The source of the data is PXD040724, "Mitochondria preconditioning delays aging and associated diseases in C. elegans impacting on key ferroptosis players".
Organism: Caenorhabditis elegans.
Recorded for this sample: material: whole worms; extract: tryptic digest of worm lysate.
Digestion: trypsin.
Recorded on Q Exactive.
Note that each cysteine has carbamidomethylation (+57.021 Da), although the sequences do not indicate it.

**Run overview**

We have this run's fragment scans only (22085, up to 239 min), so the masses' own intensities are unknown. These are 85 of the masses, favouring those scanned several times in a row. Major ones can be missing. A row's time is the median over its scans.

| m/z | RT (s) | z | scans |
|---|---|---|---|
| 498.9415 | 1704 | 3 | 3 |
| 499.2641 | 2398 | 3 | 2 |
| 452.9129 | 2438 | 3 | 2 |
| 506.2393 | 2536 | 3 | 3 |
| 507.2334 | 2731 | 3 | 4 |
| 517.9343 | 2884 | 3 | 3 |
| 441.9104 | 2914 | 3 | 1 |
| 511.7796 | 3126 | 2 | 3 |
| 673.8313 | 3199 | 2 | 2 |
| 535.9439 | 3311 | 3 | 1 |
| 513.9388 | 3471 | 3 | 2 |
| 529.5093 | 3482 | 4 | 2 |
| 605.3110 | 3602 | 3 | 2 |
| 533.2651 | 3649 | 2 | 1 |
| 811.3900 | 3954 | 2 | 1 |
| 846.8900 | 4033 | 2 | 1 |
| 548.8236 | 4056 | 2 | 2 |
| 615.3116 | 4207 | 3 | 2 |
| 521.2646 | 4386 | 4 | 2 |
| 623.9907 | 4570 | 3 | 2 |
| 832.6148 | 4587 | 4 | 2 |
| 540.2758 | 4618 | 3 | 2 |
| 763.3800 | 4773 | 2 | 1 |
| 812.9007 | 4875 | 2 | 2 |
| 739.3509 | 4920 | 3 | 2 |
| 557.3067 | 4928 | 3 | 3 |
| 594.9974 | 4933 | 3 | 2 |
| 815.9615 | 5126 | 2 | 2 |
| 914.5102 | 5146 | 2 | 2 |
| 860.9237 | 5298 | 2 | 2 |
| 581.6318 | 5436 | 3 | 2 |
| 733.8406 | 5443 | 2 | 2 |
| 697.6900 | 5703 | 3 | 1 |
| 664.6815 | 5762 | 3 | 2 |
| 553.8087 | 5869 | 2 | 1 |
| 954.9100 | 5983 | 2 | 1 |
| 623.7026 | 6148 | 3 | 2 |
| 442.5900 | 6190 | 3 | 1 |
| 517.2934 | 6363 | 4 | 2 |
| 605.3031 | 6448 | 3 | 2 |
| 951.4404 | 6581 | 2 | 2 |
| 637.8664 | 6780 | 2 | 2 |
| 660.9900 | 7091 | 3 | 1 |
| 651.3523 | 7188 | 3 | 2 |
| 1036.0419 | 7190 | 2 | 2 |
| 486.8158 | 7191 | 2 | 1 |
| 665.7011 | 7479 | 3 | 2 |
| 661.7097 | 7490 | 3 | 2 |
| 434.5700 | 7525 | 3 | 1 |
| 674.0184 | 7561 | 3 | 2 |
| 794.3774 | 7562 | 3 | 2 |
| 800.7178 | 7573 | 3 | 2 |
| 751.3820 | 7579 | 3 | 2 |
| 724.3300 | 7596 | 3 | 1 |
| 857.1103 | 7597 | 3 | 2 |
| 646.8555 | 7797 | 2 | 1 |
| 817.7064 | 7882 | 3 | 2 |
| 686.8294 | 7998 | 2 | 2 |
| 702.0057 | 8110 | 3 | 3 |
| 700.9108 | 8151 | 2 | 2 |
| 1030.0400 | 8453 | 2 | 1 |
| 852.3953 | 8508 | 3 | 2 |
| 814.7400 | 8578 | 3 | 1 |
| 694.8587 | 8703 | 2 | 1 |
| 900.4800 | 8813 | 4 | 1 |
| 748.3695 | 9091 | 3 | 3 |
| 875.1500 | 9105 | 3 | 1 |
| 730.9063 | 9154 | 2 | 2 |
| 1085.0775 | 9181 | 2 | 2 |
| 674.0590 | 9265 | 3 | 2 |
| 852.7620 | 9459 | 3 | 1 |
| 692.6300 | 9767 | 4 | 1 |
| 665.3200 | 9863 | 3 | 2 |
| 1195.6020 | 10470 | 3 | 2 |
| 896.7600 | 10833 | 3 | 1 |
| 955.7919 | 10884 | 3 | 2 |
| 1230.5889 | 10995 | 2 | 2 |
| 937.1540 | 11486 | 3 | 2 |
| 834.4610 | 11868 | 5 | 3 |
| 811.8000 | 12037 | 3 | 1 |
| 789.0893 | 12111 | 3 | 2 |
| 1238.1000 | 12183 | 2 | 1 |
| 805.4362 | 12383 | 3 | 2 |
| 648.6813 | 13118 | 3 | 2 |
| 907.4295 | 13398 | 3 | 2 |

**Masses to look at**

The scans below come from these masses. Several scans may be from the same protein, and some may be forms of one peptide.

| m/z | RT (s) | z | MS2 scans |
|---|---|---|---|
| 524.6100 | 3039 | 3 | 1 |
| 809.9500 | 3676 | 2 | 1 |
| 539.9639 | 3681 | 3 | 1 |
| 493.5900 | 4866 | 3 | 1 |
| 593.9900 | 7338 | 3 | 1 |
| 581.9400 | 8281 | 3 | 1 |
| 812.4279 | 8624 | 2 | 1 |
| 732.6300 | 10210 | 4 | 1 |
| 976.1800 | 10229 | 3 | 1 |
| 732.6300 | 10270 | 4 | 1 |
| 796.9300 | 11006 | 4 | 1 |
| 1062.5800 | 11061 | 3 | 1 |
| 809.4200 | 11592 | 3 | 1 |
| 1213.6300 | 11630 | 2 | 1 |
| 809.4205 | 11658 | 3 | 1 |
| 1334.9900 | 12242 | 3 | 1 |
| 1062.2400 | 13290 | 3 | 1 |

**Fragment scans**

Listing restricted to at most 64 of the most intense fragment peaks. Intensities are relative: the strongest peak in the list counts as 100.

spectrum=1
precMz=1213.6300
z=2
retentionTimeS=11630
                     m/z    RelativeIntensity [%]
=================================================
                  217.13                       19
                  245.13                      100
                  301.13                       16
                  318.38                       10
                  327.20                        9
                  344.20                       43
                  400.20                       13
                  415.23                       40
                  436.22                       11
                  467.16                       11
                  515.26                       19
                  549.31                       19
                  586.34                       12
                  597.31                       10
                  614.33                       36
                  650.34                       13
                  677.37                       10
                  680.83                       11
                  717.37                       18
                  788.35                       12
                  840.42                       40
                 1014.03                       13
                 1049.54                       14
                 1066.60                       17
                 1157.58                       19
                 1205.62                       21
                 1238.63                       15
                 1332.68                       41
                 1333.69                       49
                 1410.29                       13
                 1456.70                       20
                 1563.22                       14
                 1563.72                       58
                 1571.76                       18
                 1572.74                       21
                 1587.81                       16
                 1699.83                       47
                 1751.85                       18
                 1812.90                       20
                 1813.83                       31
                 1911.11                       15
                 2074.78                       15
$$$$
Fragment assignments:
436.22  y4
549.31  y5 +L
677.37  y6 +Q
840.42  y7 +Y
1066.60  y9 +LI
1238.63  y11 +GD
1456.70  y13 +SM
1571.76  y14 +D
1699.83  y15 +K
1812.90  y16 +I
515.26  b4
614.33  b5 +V
680.83  b12(2+)
597.31  b5-NH3
327.20  int(NVI)
400.20  int(WNV)
Peptide call: ITWNVIKDSMGDLIYQLSAMK 0.99
From: V-type proton ATPase catalytic subunit A (vha-13, Q9XW92)

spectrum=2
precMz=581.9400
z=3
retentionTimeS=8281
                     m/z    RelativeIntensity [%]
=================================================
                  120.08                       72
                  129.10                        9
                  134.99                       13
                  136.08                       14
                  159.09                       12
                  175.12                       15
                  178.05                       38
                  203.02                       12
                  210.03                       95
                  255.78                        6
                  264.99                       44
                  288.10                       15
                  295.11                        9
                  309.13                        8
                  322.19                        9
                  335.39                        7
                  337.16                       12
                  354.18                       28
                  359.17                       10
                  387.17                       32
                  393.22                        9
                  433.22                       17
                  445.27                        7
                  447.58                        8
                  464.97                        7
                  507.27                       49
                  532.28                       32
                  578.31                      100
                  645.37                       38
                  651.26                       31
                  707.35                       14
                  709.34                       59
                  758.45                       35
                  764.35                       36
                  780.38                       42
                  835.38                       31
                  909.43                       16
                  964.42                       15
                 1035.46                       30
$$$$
Fragment assignments:
175.12  y1 +R
322.19  y2 +F
393.22  y3 +A
507.27  y4 +N
578.31  y5 +A
709.34  y6 +M
780.38  y7 +A
909.43  y8 +E
651.26  b5
764.35  b6 +L
835.38  b7 +A
964.42  b8 +E
1035.46  b9 +A
120.08  imm. F
136.08  imm. Y
Peptide call: KDYEDLAEAMANAFR 0.99
From: V-type proton ATPase catalytic subunit A (vha-13, Q9XW92)

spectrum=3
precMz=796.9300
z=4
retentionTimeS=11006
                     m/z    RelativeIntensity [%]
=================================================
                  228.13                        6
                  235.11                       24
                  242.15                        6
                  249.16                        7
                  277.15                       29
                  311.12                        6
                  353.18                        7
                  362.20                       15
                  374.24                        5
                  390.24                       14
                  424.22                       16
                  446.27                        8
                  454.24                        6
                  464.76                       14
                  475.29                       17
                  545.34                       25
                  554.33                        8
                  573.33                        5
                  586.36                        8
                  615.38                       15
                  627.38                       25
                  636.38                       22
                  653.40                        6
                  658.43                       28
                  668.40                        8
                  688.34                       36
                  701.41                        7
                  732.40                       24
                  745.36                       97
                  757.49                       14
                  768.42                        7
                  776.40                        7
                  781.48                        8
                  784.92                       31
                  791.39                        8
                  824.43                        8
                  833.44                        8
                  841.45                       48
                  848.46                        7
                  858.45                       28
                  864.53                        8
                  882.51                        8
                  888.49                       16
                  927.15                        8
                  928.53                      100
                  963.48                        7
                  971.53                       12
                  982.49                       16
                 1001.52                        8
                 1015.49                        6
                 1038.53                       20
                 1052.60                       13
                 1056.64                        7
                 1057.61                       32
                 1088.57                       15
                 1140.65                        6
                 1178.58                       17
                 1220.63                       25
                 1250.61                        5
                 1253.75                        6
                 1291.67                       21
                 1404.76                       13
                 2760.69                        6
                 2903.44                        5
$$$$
Fragment assignments:
362.20  y4
475.29  y5 +I
732.40  y7 +WA
928.53  y9 +PV
464.76  y9(2+)
1220.63  y11 +YE
1291.67  y12 +A
1404.76  y13 +I
242.15  b2 +QL
554.33  b5 +QAI
653.40  b6 +V
768.42  b7 +D
1052.60  b10 +KGV
784.92  b14(2+)
841.45  b15(2+) +I
353.18  b3-NH3
424.22  b4-NH3
636.38  b6-NH3
776.40  b14-NH3(2+)
454.24  int(PVWA)
Peptide call: QLQAIVDKGVSWENIVIAYEPVWAIGTGK 0.99
From: Triosephosphate isomerase (tpi-1, Q10657)

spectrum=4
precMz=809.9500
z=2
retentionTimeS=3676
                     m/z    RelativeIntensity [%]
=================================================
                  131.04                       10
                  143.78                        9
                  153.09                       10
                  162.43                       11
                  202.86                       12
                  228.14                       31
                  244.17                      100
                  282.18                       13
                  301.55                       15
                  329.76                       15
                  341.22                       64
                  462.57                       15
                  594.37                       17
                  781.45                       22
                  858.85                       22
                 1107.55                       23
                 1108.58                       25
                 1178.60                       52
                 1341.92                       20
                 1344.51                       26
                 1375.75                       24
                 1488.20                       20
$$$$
Fragment assignments:
244.17  y2 +PK
1107.55  y9
1178.60  y10 +A
228.14  b3 +AGV
341.22  b4 +L
Peptide call: AGVLVAAQNCYKVPK picked at isotope +1 0.90
From: Triosephosphate isomerase (tpi-1, Q10657)

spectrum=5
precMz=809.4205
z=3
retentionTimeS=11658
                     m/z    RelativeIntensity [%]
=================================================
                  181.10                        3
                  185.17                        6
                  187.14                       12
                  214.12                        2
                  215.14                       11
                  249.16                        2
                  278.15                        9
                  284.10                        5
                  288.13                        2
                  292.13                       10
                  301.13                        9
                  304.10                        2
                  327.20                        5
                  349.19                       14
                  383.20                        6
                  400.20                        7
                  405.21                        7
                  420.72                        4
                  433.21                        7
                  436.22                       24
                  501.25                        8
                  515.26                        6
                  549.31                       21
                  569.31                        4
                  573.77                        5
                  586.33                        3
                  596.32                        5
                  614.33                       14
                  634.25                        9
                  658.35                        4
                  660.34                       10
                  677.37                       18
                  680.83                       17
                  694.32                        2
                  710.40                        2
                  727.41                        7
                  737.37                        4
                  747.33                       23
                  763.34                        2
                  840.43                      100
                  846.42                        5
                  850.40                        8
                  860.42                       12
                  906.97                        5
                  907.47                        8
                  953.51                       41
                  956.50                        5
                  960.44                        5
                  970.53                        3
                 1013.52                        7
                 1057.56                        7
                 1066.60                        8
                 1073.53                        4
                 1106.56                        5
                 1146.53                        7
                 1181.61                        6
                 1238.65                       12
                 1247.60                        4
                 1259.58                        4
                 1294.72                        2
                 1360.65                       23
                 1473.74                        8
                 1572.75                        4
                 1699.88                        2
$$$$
Same neutral mass as scan 1, in a different charge state and at about the same time. The peaks in common include scan 1's b5, b12(2+), y4, y5, y6, y7, y9 and y11.
Fragment assignments:
278.15  y2 +MK
349.19  y3 +A
436.22  y4 +S
549.31  y5 +L
677.37  y6 +Q
840.43  y7 +Y
420.72  y7(2+)
953.51  y8 +I
1066.60  y9 +L
1181.61  y10 +D
1238.65  y11 +G
906.97  y16(2+)
956.50  y17(2+) +V
1013.52  y18(2+) +N
1106.56  y19(2+) +W
215.14  b2 +IT
515.26  b4 +WN
614.33  b5 +V
727.41  b6 +I
970.53  b8 +KD
1057.56  b9 +S
1360.65  b12 +MGD
680.83  b12(2+)
1473.74  b13 +L
737.37  b13(2+)
660.34  y6-NH3
383.20  b3-H2O
596.32  b5-H2O
710.40  b6-NH3
187.14  a2
214.12  int(NV)
288.13  int(TW)
292.13  int(YQ)
301.13  int(WN)
304.10  int(MGD)
327.20  int(NVI)
400.20  int(WNV)
405.21  int(IYQ)
501.25  int(TWNV)
907.47  y16(2+) isotope
Peptide call: ITWNVIKDSMGDLIYQLSAMK 0.99
From: V-type proton ATPase catalytic subunit A (vha-13, Q9XW92)

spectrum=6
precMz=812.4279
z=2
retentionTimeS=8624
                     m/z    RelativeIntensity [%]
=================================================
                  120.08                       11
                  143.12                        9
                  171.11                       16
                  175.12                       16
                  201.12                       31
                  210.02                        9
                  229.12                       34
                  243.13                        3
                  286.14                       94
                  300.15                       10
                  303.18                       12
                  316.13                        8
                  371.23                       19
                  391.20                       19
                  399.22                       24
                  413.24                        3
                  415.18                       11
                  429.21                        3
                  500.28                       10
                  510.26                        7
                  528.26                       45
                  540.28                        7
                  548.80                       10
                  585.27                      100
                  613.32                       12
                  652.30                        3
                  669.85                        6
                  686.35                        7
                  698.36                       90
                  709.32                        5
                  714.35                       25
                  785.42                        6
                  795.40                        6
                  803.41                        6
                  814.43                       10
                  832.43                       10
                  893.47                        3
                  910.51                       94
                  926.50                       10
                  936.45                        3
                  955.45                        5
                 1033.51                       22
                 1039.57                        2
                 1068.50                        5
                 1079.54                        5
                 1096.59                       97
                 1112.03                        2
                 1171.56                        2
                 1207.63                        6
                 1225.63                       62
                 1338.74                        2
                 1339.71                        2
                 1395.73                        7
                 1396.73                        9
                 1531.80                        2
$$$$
Fragment assignments:
175.12  y1 +R
391.20  y3 +SE
585.27  y5 +GH
698.36  y6 +L
910.51  y8 +VI
548.80  y9(2+) +W
1225.63  y10 +E
613.32  y10(2+)
669.85  y11(2+) +L
1395.73  y12 +G
229.12  b2 +DL
286.14  b3 +G
399.22  b4 +L
528.26  b5 +E
714.35  b6 +W
926.50  b8 +VI
1039.57  b9 +L
1096.59  b10 +G
893.47  y8-NH3
540.28  y9-NH3(2+)
1207.63  y10-H2O
510.26  b5-H2O
795.40  b7-H2O
201.12  a2
371.23  a4
686.35  a6
803.41  parent-H2O(2+)
143.12  int(LG-CO)
171.11  int(LG)
243.13  int(LE)
300.15  int(GLE)
316.13  int(EW)
413.24  int(LGLE)
429.21  int(LEW)
1396.73  y12 isotope
Peptide call: DLGLEWVILGHSER 0.99
From: Triosephosphate isomerase (tpi-1, Q10657)

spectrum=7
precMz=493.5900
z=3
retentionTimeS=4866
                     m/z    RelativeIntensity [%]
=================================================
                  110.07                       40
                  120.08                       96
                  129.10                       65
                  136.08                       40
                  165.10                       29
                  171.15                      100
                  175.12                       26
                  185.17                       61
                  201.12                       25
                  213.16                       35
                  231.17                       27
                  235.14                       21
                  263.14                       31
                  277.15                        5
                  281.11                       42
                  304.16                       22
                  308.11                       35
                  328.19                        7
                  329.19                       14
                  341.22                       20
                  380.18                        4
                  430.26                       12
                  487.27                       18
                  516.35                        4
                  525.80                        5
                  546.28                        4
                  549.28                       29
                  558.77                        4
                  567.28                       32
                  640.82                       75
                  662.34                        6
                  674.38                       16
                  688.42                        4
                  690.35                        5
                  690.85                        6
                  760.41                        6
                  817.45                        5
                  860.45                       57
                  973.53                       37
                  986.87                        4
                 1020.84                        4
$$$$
Fragment assignments:
175.12  y1 +R
304.16  y2 +E
546.28  y4 +LE
674.38  y5 +K
860.45  y7 +GE
973.53  y8 +I
487.27  y8(2+)
567.28  y9(2+) +C
640.82  y10(2+) +F
690.35  y11(2+) +V
558.77  y9-NH3(2+)
171.15  a2
308.11  int(FC)
120.08  imm. F
690.85  y11(2+) isotope
Peptide call: VVFCIGEKLEER 0.90
From: Triosephosphate isomerase (tpi-1, Q10657)

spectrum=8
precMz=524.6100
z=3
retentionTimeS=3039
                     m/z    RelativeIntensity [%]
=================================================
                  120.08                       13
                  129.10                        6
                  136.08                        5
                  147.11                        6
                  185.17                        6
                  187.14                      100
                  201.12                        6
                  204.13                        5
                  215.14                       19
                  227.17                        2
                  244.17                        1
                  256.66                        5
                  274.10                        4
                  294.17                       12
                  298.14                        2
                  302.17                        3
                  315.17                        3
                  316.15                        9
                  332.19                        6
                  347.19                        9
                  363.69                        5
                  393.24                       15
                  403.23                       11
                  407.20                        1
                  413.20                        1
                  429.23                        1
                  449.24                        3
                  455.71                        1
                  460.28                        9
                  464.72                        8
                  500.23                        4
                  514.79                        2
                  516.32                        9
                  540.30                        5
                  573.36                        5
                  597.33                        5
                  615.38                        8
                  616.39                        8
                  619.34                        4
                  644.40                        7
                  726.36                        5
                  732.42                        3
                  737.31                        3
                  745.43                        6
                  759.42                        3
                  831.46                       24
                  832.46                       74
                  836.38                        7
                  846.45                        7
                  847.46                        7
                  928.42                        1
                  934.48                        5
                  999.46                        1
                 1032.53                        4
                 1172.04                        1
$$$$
Fragment assignments:
147.11  y1 +K
347.19  y3 +AE
460.28  y4 +I
573.36  y5 +L
644.40  y6 +A
759.42  y7 +D
846.45  y8 +S
1032.53  y10 +GE
294.17  b2 +RH
393.24  b3 +V
540.30  b4 +F
597.33  b5 +G
726.36  b6 +E
363.69  b6(2+)
407.20  b7(2+) +S
928.42  b8 +D
464.72  b8(2+)
999.46  b9 +A
500.23  b9(2+)
129.10  y1-H2O
455.71  b8-H2O(2+)
274.10  int(GES)
120.08  imm. F
Peptide call: RHVFGESDALIAEK 0.99
From: Triosephosphate isomerase (tpi-1, Q10657)
Probably co-isolated: TISEVIAQGK/2 at m/z 523.30, with y2 204.13, b2 215.14, b3 302.17, y3 332.19, y4 403.23, y5 516.32, y6 615.38, y8 831.46

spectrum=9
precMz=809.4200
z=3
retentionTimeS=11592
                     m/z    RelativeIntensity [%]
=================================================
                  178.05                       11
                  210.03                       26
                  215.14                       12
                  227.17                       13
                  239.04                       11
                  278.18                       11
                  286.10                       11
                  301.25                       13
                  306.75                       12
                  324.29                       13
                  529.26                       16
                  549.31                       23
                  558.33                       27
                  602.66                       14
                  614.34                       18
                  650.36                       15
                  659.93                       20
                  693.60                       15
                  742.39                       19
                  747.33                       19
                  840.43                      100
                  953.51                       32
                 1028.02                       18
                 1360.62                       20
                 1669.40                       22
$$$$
Same precursor as scan 5. Recurring here: scan 5's b2, y5, y7 and y8.
Fragment assignments:
549.31  y5
840.43  y7 +YQ
953.51  y8 +I
215.14  b2 +IT
Peptide call: ITWNVIKDSMGDLIYQLSAMK 0.90
From: V-type proton ATPase catalytic subunit A (vha-13, Q9XW92)

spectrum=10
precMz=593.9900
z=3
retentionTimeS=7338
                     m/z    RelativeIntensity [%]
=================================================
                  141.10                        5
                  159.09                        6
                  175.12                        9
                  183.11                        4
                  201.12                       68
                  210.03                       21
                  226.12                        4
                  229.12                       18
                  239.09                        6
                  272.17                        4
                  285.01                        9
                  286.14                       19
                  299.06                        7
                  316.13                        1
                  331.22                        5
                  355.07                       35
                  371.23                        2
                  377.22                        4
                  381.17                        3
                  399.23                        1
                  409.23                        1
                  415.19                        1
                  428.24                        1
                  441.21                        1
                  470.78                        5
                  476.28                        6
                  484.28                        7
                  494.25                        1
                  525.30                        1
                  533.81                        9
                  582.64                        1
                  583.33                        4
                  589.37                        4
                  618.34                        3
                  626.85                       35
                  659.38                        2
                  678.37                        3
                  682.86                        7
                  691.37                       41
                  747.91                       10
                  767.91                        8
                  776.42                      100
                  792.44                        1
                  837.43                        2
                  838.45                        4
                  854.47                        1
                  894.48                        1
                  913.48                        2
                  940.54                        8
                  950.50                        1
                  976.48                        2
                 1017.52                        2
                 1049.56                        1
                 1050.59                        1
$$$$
Against scan 6, the neutral mass is about 156.11 Da heavier. Recurring here: that scan's b2, b3, b4 and y1. Moved by the same mass, divided by the ion's charge: that scan's y6 to 854.47 (y7 here), y9(2+) to 626.85 (y10(2+) here), y10(2+) to 691.37 (y11(2+) here), y11(2+) to 747.91 (y12(2+) here).
Fragment assignments:
175.12  y1 +R
331.22  y2 +R
854.47  y7
484.28  y8(2+) +I
533.81  y9(2+) +V
626.85  y10(2+) +W
691.37  y11(2+) +E
747.91  y12(2+) +L
776.42  y13(2+) +G
229.12  b2 +DL
286.14  b3 +G
399.23  b4 +L
837.43  y7-NH3
525.30  y9-NH3(2+)
618.34  y10-NH3(2+)
682.86  y11-NH3(2+)
767.91  y13-NH3(2+)
201.12  a2
371.23  a4
316.13  int(EW)
159.09  imm. W
Peptide call: DLGLEWVILGHSERR 0.99
From: Triosephosphate isomerase (tpi-1, Q10657)

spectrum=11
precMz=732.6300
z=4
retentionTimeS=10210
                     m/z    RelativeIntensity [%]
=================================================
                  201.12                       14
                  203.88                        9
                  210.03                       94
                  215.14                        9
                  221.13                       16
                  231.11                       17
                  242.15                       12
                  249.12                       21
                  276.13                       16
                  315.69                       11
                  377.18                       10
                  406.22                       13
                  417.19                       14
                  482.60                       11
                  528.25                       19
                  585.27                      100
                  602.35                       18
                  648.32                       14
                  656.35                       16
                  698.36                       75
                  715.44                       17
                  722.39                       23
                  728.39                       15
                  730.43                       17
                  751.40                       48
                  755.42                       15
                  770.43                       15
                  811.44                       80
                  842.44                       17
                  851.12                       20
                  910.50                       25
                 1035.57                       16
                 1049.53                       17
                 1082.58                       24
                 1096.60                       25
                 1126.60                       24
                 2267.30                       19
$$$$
Fragment assignments:
528.25  y4
585.27  y5 +G
698.36  y6 +L
811.44  y7 +I
406.22  y7(2+)
910.50  y8 +V
1096.60  y9 +W
1082.58  y19(2+)
276.13  b3 +GAF
377.18  b4 +T
842.44  b17-H2O(2+)
1049.53  b20-H2O(2+)
201.12  int(IS)
221.13  int(FT-CO)
231.11  int(FT-H2O)
249.12  int(FT)
Peptide call: GAFTGEISPAMIKDLGLEWVILGHSER picked at isotope +1 0.90
From: Triosephosphate isomerase (tpi-1, Q10657)

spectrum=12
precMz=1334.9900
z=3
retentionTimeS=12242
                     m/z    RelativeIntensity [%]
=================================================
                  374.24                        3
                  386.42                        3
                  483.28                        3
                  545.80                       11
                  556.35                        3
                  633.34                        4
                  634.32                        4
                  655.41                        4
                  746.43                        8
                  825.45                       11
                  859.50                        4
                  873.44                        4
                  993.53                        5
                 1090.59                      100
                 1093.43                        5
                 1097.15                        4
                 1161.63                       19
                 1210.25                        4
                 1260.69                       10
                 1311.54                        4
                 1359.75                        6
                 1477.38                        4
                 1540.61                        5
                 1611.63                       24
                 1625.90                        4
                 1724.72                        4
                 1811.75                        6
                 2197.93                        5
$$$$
Fragment assignments:
825.45  y7
993.53  y9 +PA
1090.59  y10 +P
545.80  y10(2+)
1161.63  y11 +A
1260.69  y12 +V
1359.75  y13 +V
Peptide call: MNGDYASVDGIVTFLNASADNSSVDVVVAPPAPYLAYAK picked at isotope +1 0.25; or MN[Deamidated]GDYASVDGIVTFLNASADNSSVDVVVAPPAPYLAYAK 0.25
From: Triosephosphate isomerase (tpi-1, Q10657), if the peptide is right

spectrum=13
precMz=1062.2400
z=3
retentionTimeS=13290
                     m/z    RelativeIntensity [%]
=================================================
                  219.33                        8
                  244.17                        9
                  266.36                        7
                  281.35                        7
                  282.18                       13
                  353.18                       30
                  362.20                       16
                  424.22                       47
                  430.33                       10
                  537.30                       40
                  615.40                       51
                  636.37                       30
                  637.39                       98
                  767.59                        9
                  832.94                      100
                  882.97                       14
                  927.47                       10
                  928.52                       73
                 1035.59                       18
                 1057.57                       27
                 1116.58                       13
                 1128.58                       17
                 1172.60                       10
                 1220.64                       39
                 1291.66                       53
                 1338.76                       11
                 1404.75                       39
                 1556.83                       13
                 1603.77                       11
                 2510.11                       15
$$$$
Same neutral mass as scan 3, in a different charge state, but 38 min later. Recurring here: scan 3's y4, y9, y11, y12 and y13.
Fragment assignments:
362.20  y4
928.52  y9
1057.57  y10 +E
1220.64  y11 +Y
1291.66  y12 +A
1404.75  y13 +I
1116.58  y20(2+)
353.18  b3-NH3
424.22  b4-NH3
537.30  b5-NH3
636.37  b6-NH3
1035.59  b10-NH3
832.94  b15-NH3(2+)
Peptide call: QLQAIVDKGVSWENIVIAYEPVWAIGTGK 0.90
From: Triosephosphate isomerase (tpi-1, Q10657)

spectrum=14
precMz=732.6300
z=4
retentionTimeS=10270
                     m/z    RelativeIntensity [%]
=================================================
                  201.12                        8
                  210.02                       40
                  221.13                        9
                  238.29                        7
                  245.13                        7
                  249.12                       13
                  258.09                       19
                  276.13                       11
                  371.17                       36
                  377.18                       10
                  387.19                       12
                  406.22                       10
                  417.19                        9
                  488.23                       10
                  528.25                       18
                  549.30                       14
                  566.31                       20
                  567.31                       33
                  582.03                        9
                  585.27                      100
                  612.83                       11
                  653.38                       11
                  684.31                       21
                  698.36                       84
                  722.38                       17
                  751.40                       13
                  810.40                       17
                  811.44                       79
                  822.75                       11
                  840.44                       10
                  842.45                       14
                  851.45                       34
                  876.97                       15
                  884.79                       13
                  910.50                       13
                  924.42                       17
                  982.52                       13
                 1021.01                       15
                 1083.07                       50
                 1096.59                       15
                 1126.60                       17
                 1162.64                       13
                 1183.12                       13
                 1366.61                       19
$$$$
Fragment assignments:
528.25  y4
585.27  y5 +G
698.36  y6 +L
811.44  y7 +I
406.22  y7(2+)
910.50  y8 +V
1096.59  y9 +W
276.13  b3 +GAF
377.18  b4 +T
851.45  b17(2+)
201.12  int(IS)
221.13  int(FT-CO)
245.13  int(MI)
249.12  int(FT)
387.19  int(GEIS)
Peptide call: GAFTGEISPAMIKDLGLEWVILGHSER picked at isotope +1 0.90
From: Triosephosphate isomerase (tpi-1, Q10657)

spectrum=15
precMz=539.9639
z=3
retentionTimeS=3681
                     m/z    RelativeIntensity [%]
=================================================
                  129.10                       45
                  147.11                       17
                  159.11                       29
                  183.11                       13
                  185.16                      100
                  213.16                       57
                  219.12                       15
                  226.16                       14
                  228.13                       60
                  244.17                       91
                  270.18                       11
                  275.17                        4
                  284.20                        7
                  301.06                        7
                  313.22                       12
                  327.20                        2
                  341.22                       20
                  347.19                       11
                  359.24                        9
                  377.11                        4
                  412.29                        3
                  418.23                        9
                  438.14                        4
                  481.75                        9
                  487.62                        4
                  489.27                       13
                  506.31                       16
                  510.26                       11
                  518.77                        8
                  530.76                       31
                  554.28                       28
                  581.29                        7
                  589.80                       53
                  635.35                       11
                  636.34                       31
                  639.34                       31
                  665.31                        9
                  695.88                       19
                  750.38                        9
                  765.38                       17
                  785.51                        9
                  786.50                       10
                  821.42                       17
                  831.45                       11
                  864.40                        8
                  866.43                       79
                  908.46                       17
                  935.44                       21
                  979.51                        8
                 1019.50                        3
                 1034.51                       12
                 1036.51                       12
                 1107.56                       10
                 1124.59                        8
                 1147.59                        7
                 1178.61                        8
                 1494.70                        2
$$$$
Fragment assignments:
147.11  y1 +K
244.17  y2 +P
908.46  y7
518.77  y8(2+) +Q
1107.56  y9 +A
554.28  y9(2+)
589.80  y10(2+) +A
639.34  y11(2+) +V
695.88  y12(2+) +L
228.13  b3 +AGV
341.22  b4 +L
129.10  y1-H2O
226.16  y2-H2O
1019.50  y8-NH3
510.26  y8-NH3(2+)
581.29  y10-NH3(2+)
313.22  a4
270.18  int(GVL)
284.20  int(LVA)
438.14  int(NCY)
Peptide call: AGVLVAAQNCYKVPK 0.99
From: Triosephosphate isomerase (tpi-1, Q10657)
Probably co-isolated: QEADEFALR/2 at m/z 539.76, with y3 359.24, y4 506.31, y5 635.35, y6 750.38, y7 821.42

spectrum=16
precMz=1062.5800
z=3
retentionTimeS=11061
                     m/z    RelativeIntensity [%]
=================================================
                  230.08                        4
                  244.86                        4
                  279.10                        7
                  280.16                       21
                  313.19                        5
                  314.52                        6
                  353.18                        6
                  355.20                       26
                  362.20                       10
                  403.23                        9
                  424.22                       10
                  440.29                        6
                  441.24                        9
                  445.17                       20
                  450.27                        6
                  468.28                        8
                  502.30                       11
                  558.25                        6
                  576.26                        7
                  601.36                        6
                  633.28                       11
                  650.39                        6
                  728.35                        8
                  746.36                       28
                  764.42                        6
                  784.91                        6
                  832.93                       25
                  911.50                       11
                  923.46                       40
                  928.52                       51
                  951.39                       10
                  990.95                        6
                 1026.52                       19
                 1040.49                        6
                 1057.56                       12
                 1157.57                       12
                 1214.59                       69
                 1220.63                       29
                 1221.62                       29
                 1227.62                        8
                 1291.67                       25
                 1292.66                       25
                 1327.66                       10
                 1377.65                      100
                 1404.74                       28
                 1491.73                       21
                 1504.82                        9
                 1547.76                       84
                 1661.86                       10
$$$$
Fragment assignments:
362.20  y4
928.52  y9
1057.56  y10 +E
1220.63  y11 +Y
1291.67  y12 +A
1404.74  y13 +I
441.24  b4
784.91  b14(2+)
911.50  y9-NH3
353.18  b3-NH3
424.22  b4-NH3
832.93  b15-NH3(2+)
313.19  int(LQA)
440.29  int(NIVI)
1221.62  y11 isotope
1292.66  y12 isotope
Peptide call: QLQAIVDKGVSWENIVIAYEPVWAIGTGK picked at isotope +1 0.85
From: Triosephosphate isomerase (tpi-1, Q10657)

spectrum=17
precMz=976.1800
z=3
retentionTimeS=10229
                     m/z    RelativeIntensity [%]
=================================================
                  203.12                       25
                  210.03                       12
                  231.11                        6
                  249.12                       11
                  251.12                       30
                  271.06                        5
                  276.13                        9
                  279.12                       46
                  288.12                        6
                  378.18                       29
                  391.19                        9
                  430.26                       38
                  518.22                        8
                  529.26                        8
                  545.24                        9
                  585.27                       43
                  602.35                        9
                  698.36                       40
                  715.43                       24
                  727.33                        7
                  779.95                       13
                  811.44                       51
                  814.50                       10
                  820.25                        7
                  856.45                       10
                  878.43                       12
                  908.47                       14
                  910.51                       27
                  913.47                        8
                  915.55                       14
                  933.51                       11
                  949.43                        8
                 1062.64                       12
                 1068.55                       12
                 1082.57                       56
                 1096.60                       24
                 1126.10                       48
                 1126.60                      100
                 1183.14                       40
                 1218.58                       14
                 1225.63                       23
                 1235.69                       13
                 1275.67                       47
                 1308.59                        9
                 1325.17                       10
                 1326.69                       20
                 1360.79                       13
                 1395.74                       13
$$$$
Compared with scan 6, the neutral mass is about 1302.68 Da heavier. Shared peaks include scan 6's y3, y5, y6, y8, y10 and y12.
Fragment assignments:
391.19  y3 +SER
585.27  y5 +GH
698.36  y6 +L
811.44  y7 +I
910.51  y8 +V
1096.60  y9 +W
1225.63  y10 +E
1395.74  y12 +GL
1082.57  y19(2+)
1126.10  y20(2+) +S
1275.67  y23(2+) +GEI
276.13  b3 +GAF
545.24  b6-H2O
1126.60  y20(2+) isotope
Peptide call: GAFTGEISPAMIKDLGLEWVILGHSER 0.90
From: Triosephosphate isomerase (tpi-1, Q10657)
Probably co-isolated: FMVINTVSFDHCDPSIFTVLTAPSVK/3 at m/z 975.82, with b2 279.12, b3 378.18, y4 430.26, y6 602.35, y7 715.43, y8 814.50, y9 915.55

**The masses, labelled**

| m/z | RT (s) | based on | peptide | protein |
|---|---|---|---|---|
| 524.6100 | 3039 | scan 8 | RHVFGESDALIAEK | tpi-1 |
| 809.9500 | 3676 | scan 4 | AGVLVAAQNCYKVPK picked at isotope +1 | tpi-1 |
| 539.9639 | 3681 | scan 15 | AGVLVAAQNCYKVPK | tpi-1 |
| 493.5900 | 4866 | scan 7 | VVFCIGEKLEER | tpi-1 |
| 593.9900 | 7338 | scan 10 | DLGLEWVILGHSERR | tpi-1 |
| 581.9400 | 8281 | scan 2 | KDYEDLAEAMANAFR | vha-13 |
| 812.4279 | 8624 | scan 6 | DLGLEWVILGHSER | tpi-1 |
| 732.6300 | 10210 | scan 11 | GAFTGEISPAMIKDLGLEWVILGHSER picked at isotope +1 | tpi-1 |
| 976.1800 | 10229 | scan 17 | GAFTGEISPAMIKDLGLEWVILGHSER | tpi-1 |
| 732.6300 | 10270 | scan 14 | GAFTGEISPAMIKDLGLEWVILGHSER picked at isotope +1 | tpi-1 |
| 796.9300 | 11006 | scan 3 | QLQAIVDKGVSWENIVIAYEPVWAIGTGK | tpi-1 |
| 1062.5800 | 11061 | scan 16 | QLQAIVDKGVSWENIVIAYEPVWAIGTGK picked at isotope +1 | tpi-1 |
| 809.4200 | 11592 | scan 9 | ITWNVIKDSMGDLIYQLSAMK | vha-13 |
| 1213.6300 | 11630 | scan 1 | ITWNVIKDSMGDLIYQLSAMK | vha-13 |
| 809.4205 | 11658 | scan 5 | ITWNVIKDSMGDLIYQLSAMK | vha-13 |
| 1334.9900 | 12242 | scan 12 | MNGDYASVDGIVTFLNASADNSSVDVVVAPPAPYLAYAK picked at isotope +1 (only a guess) | tpi-1, if the peptide is right |
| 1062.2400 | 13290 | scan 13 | QLQAIVDKGVSWENIVIAYEPVWAIGTGK | tpi-1 |

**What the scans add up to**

- Scans 1, 2, 5 and 9: 2 peptides of V-type proton ATPase catalytic subunit A (vha-13, Q9XW92). These scans cover residues 554-574 and 588-602 of its 606 residues.
- Scans 3, 4, 6, 7, 8, 10, 11, 13, 14, 15, 16 and 17: 7 peptides of Triosephosphate isomerase (tpi-1, Q10657). These scans cover residues 56-111, 122-133 and 145-173 of its 247 residues. Scan 12 may belong here too.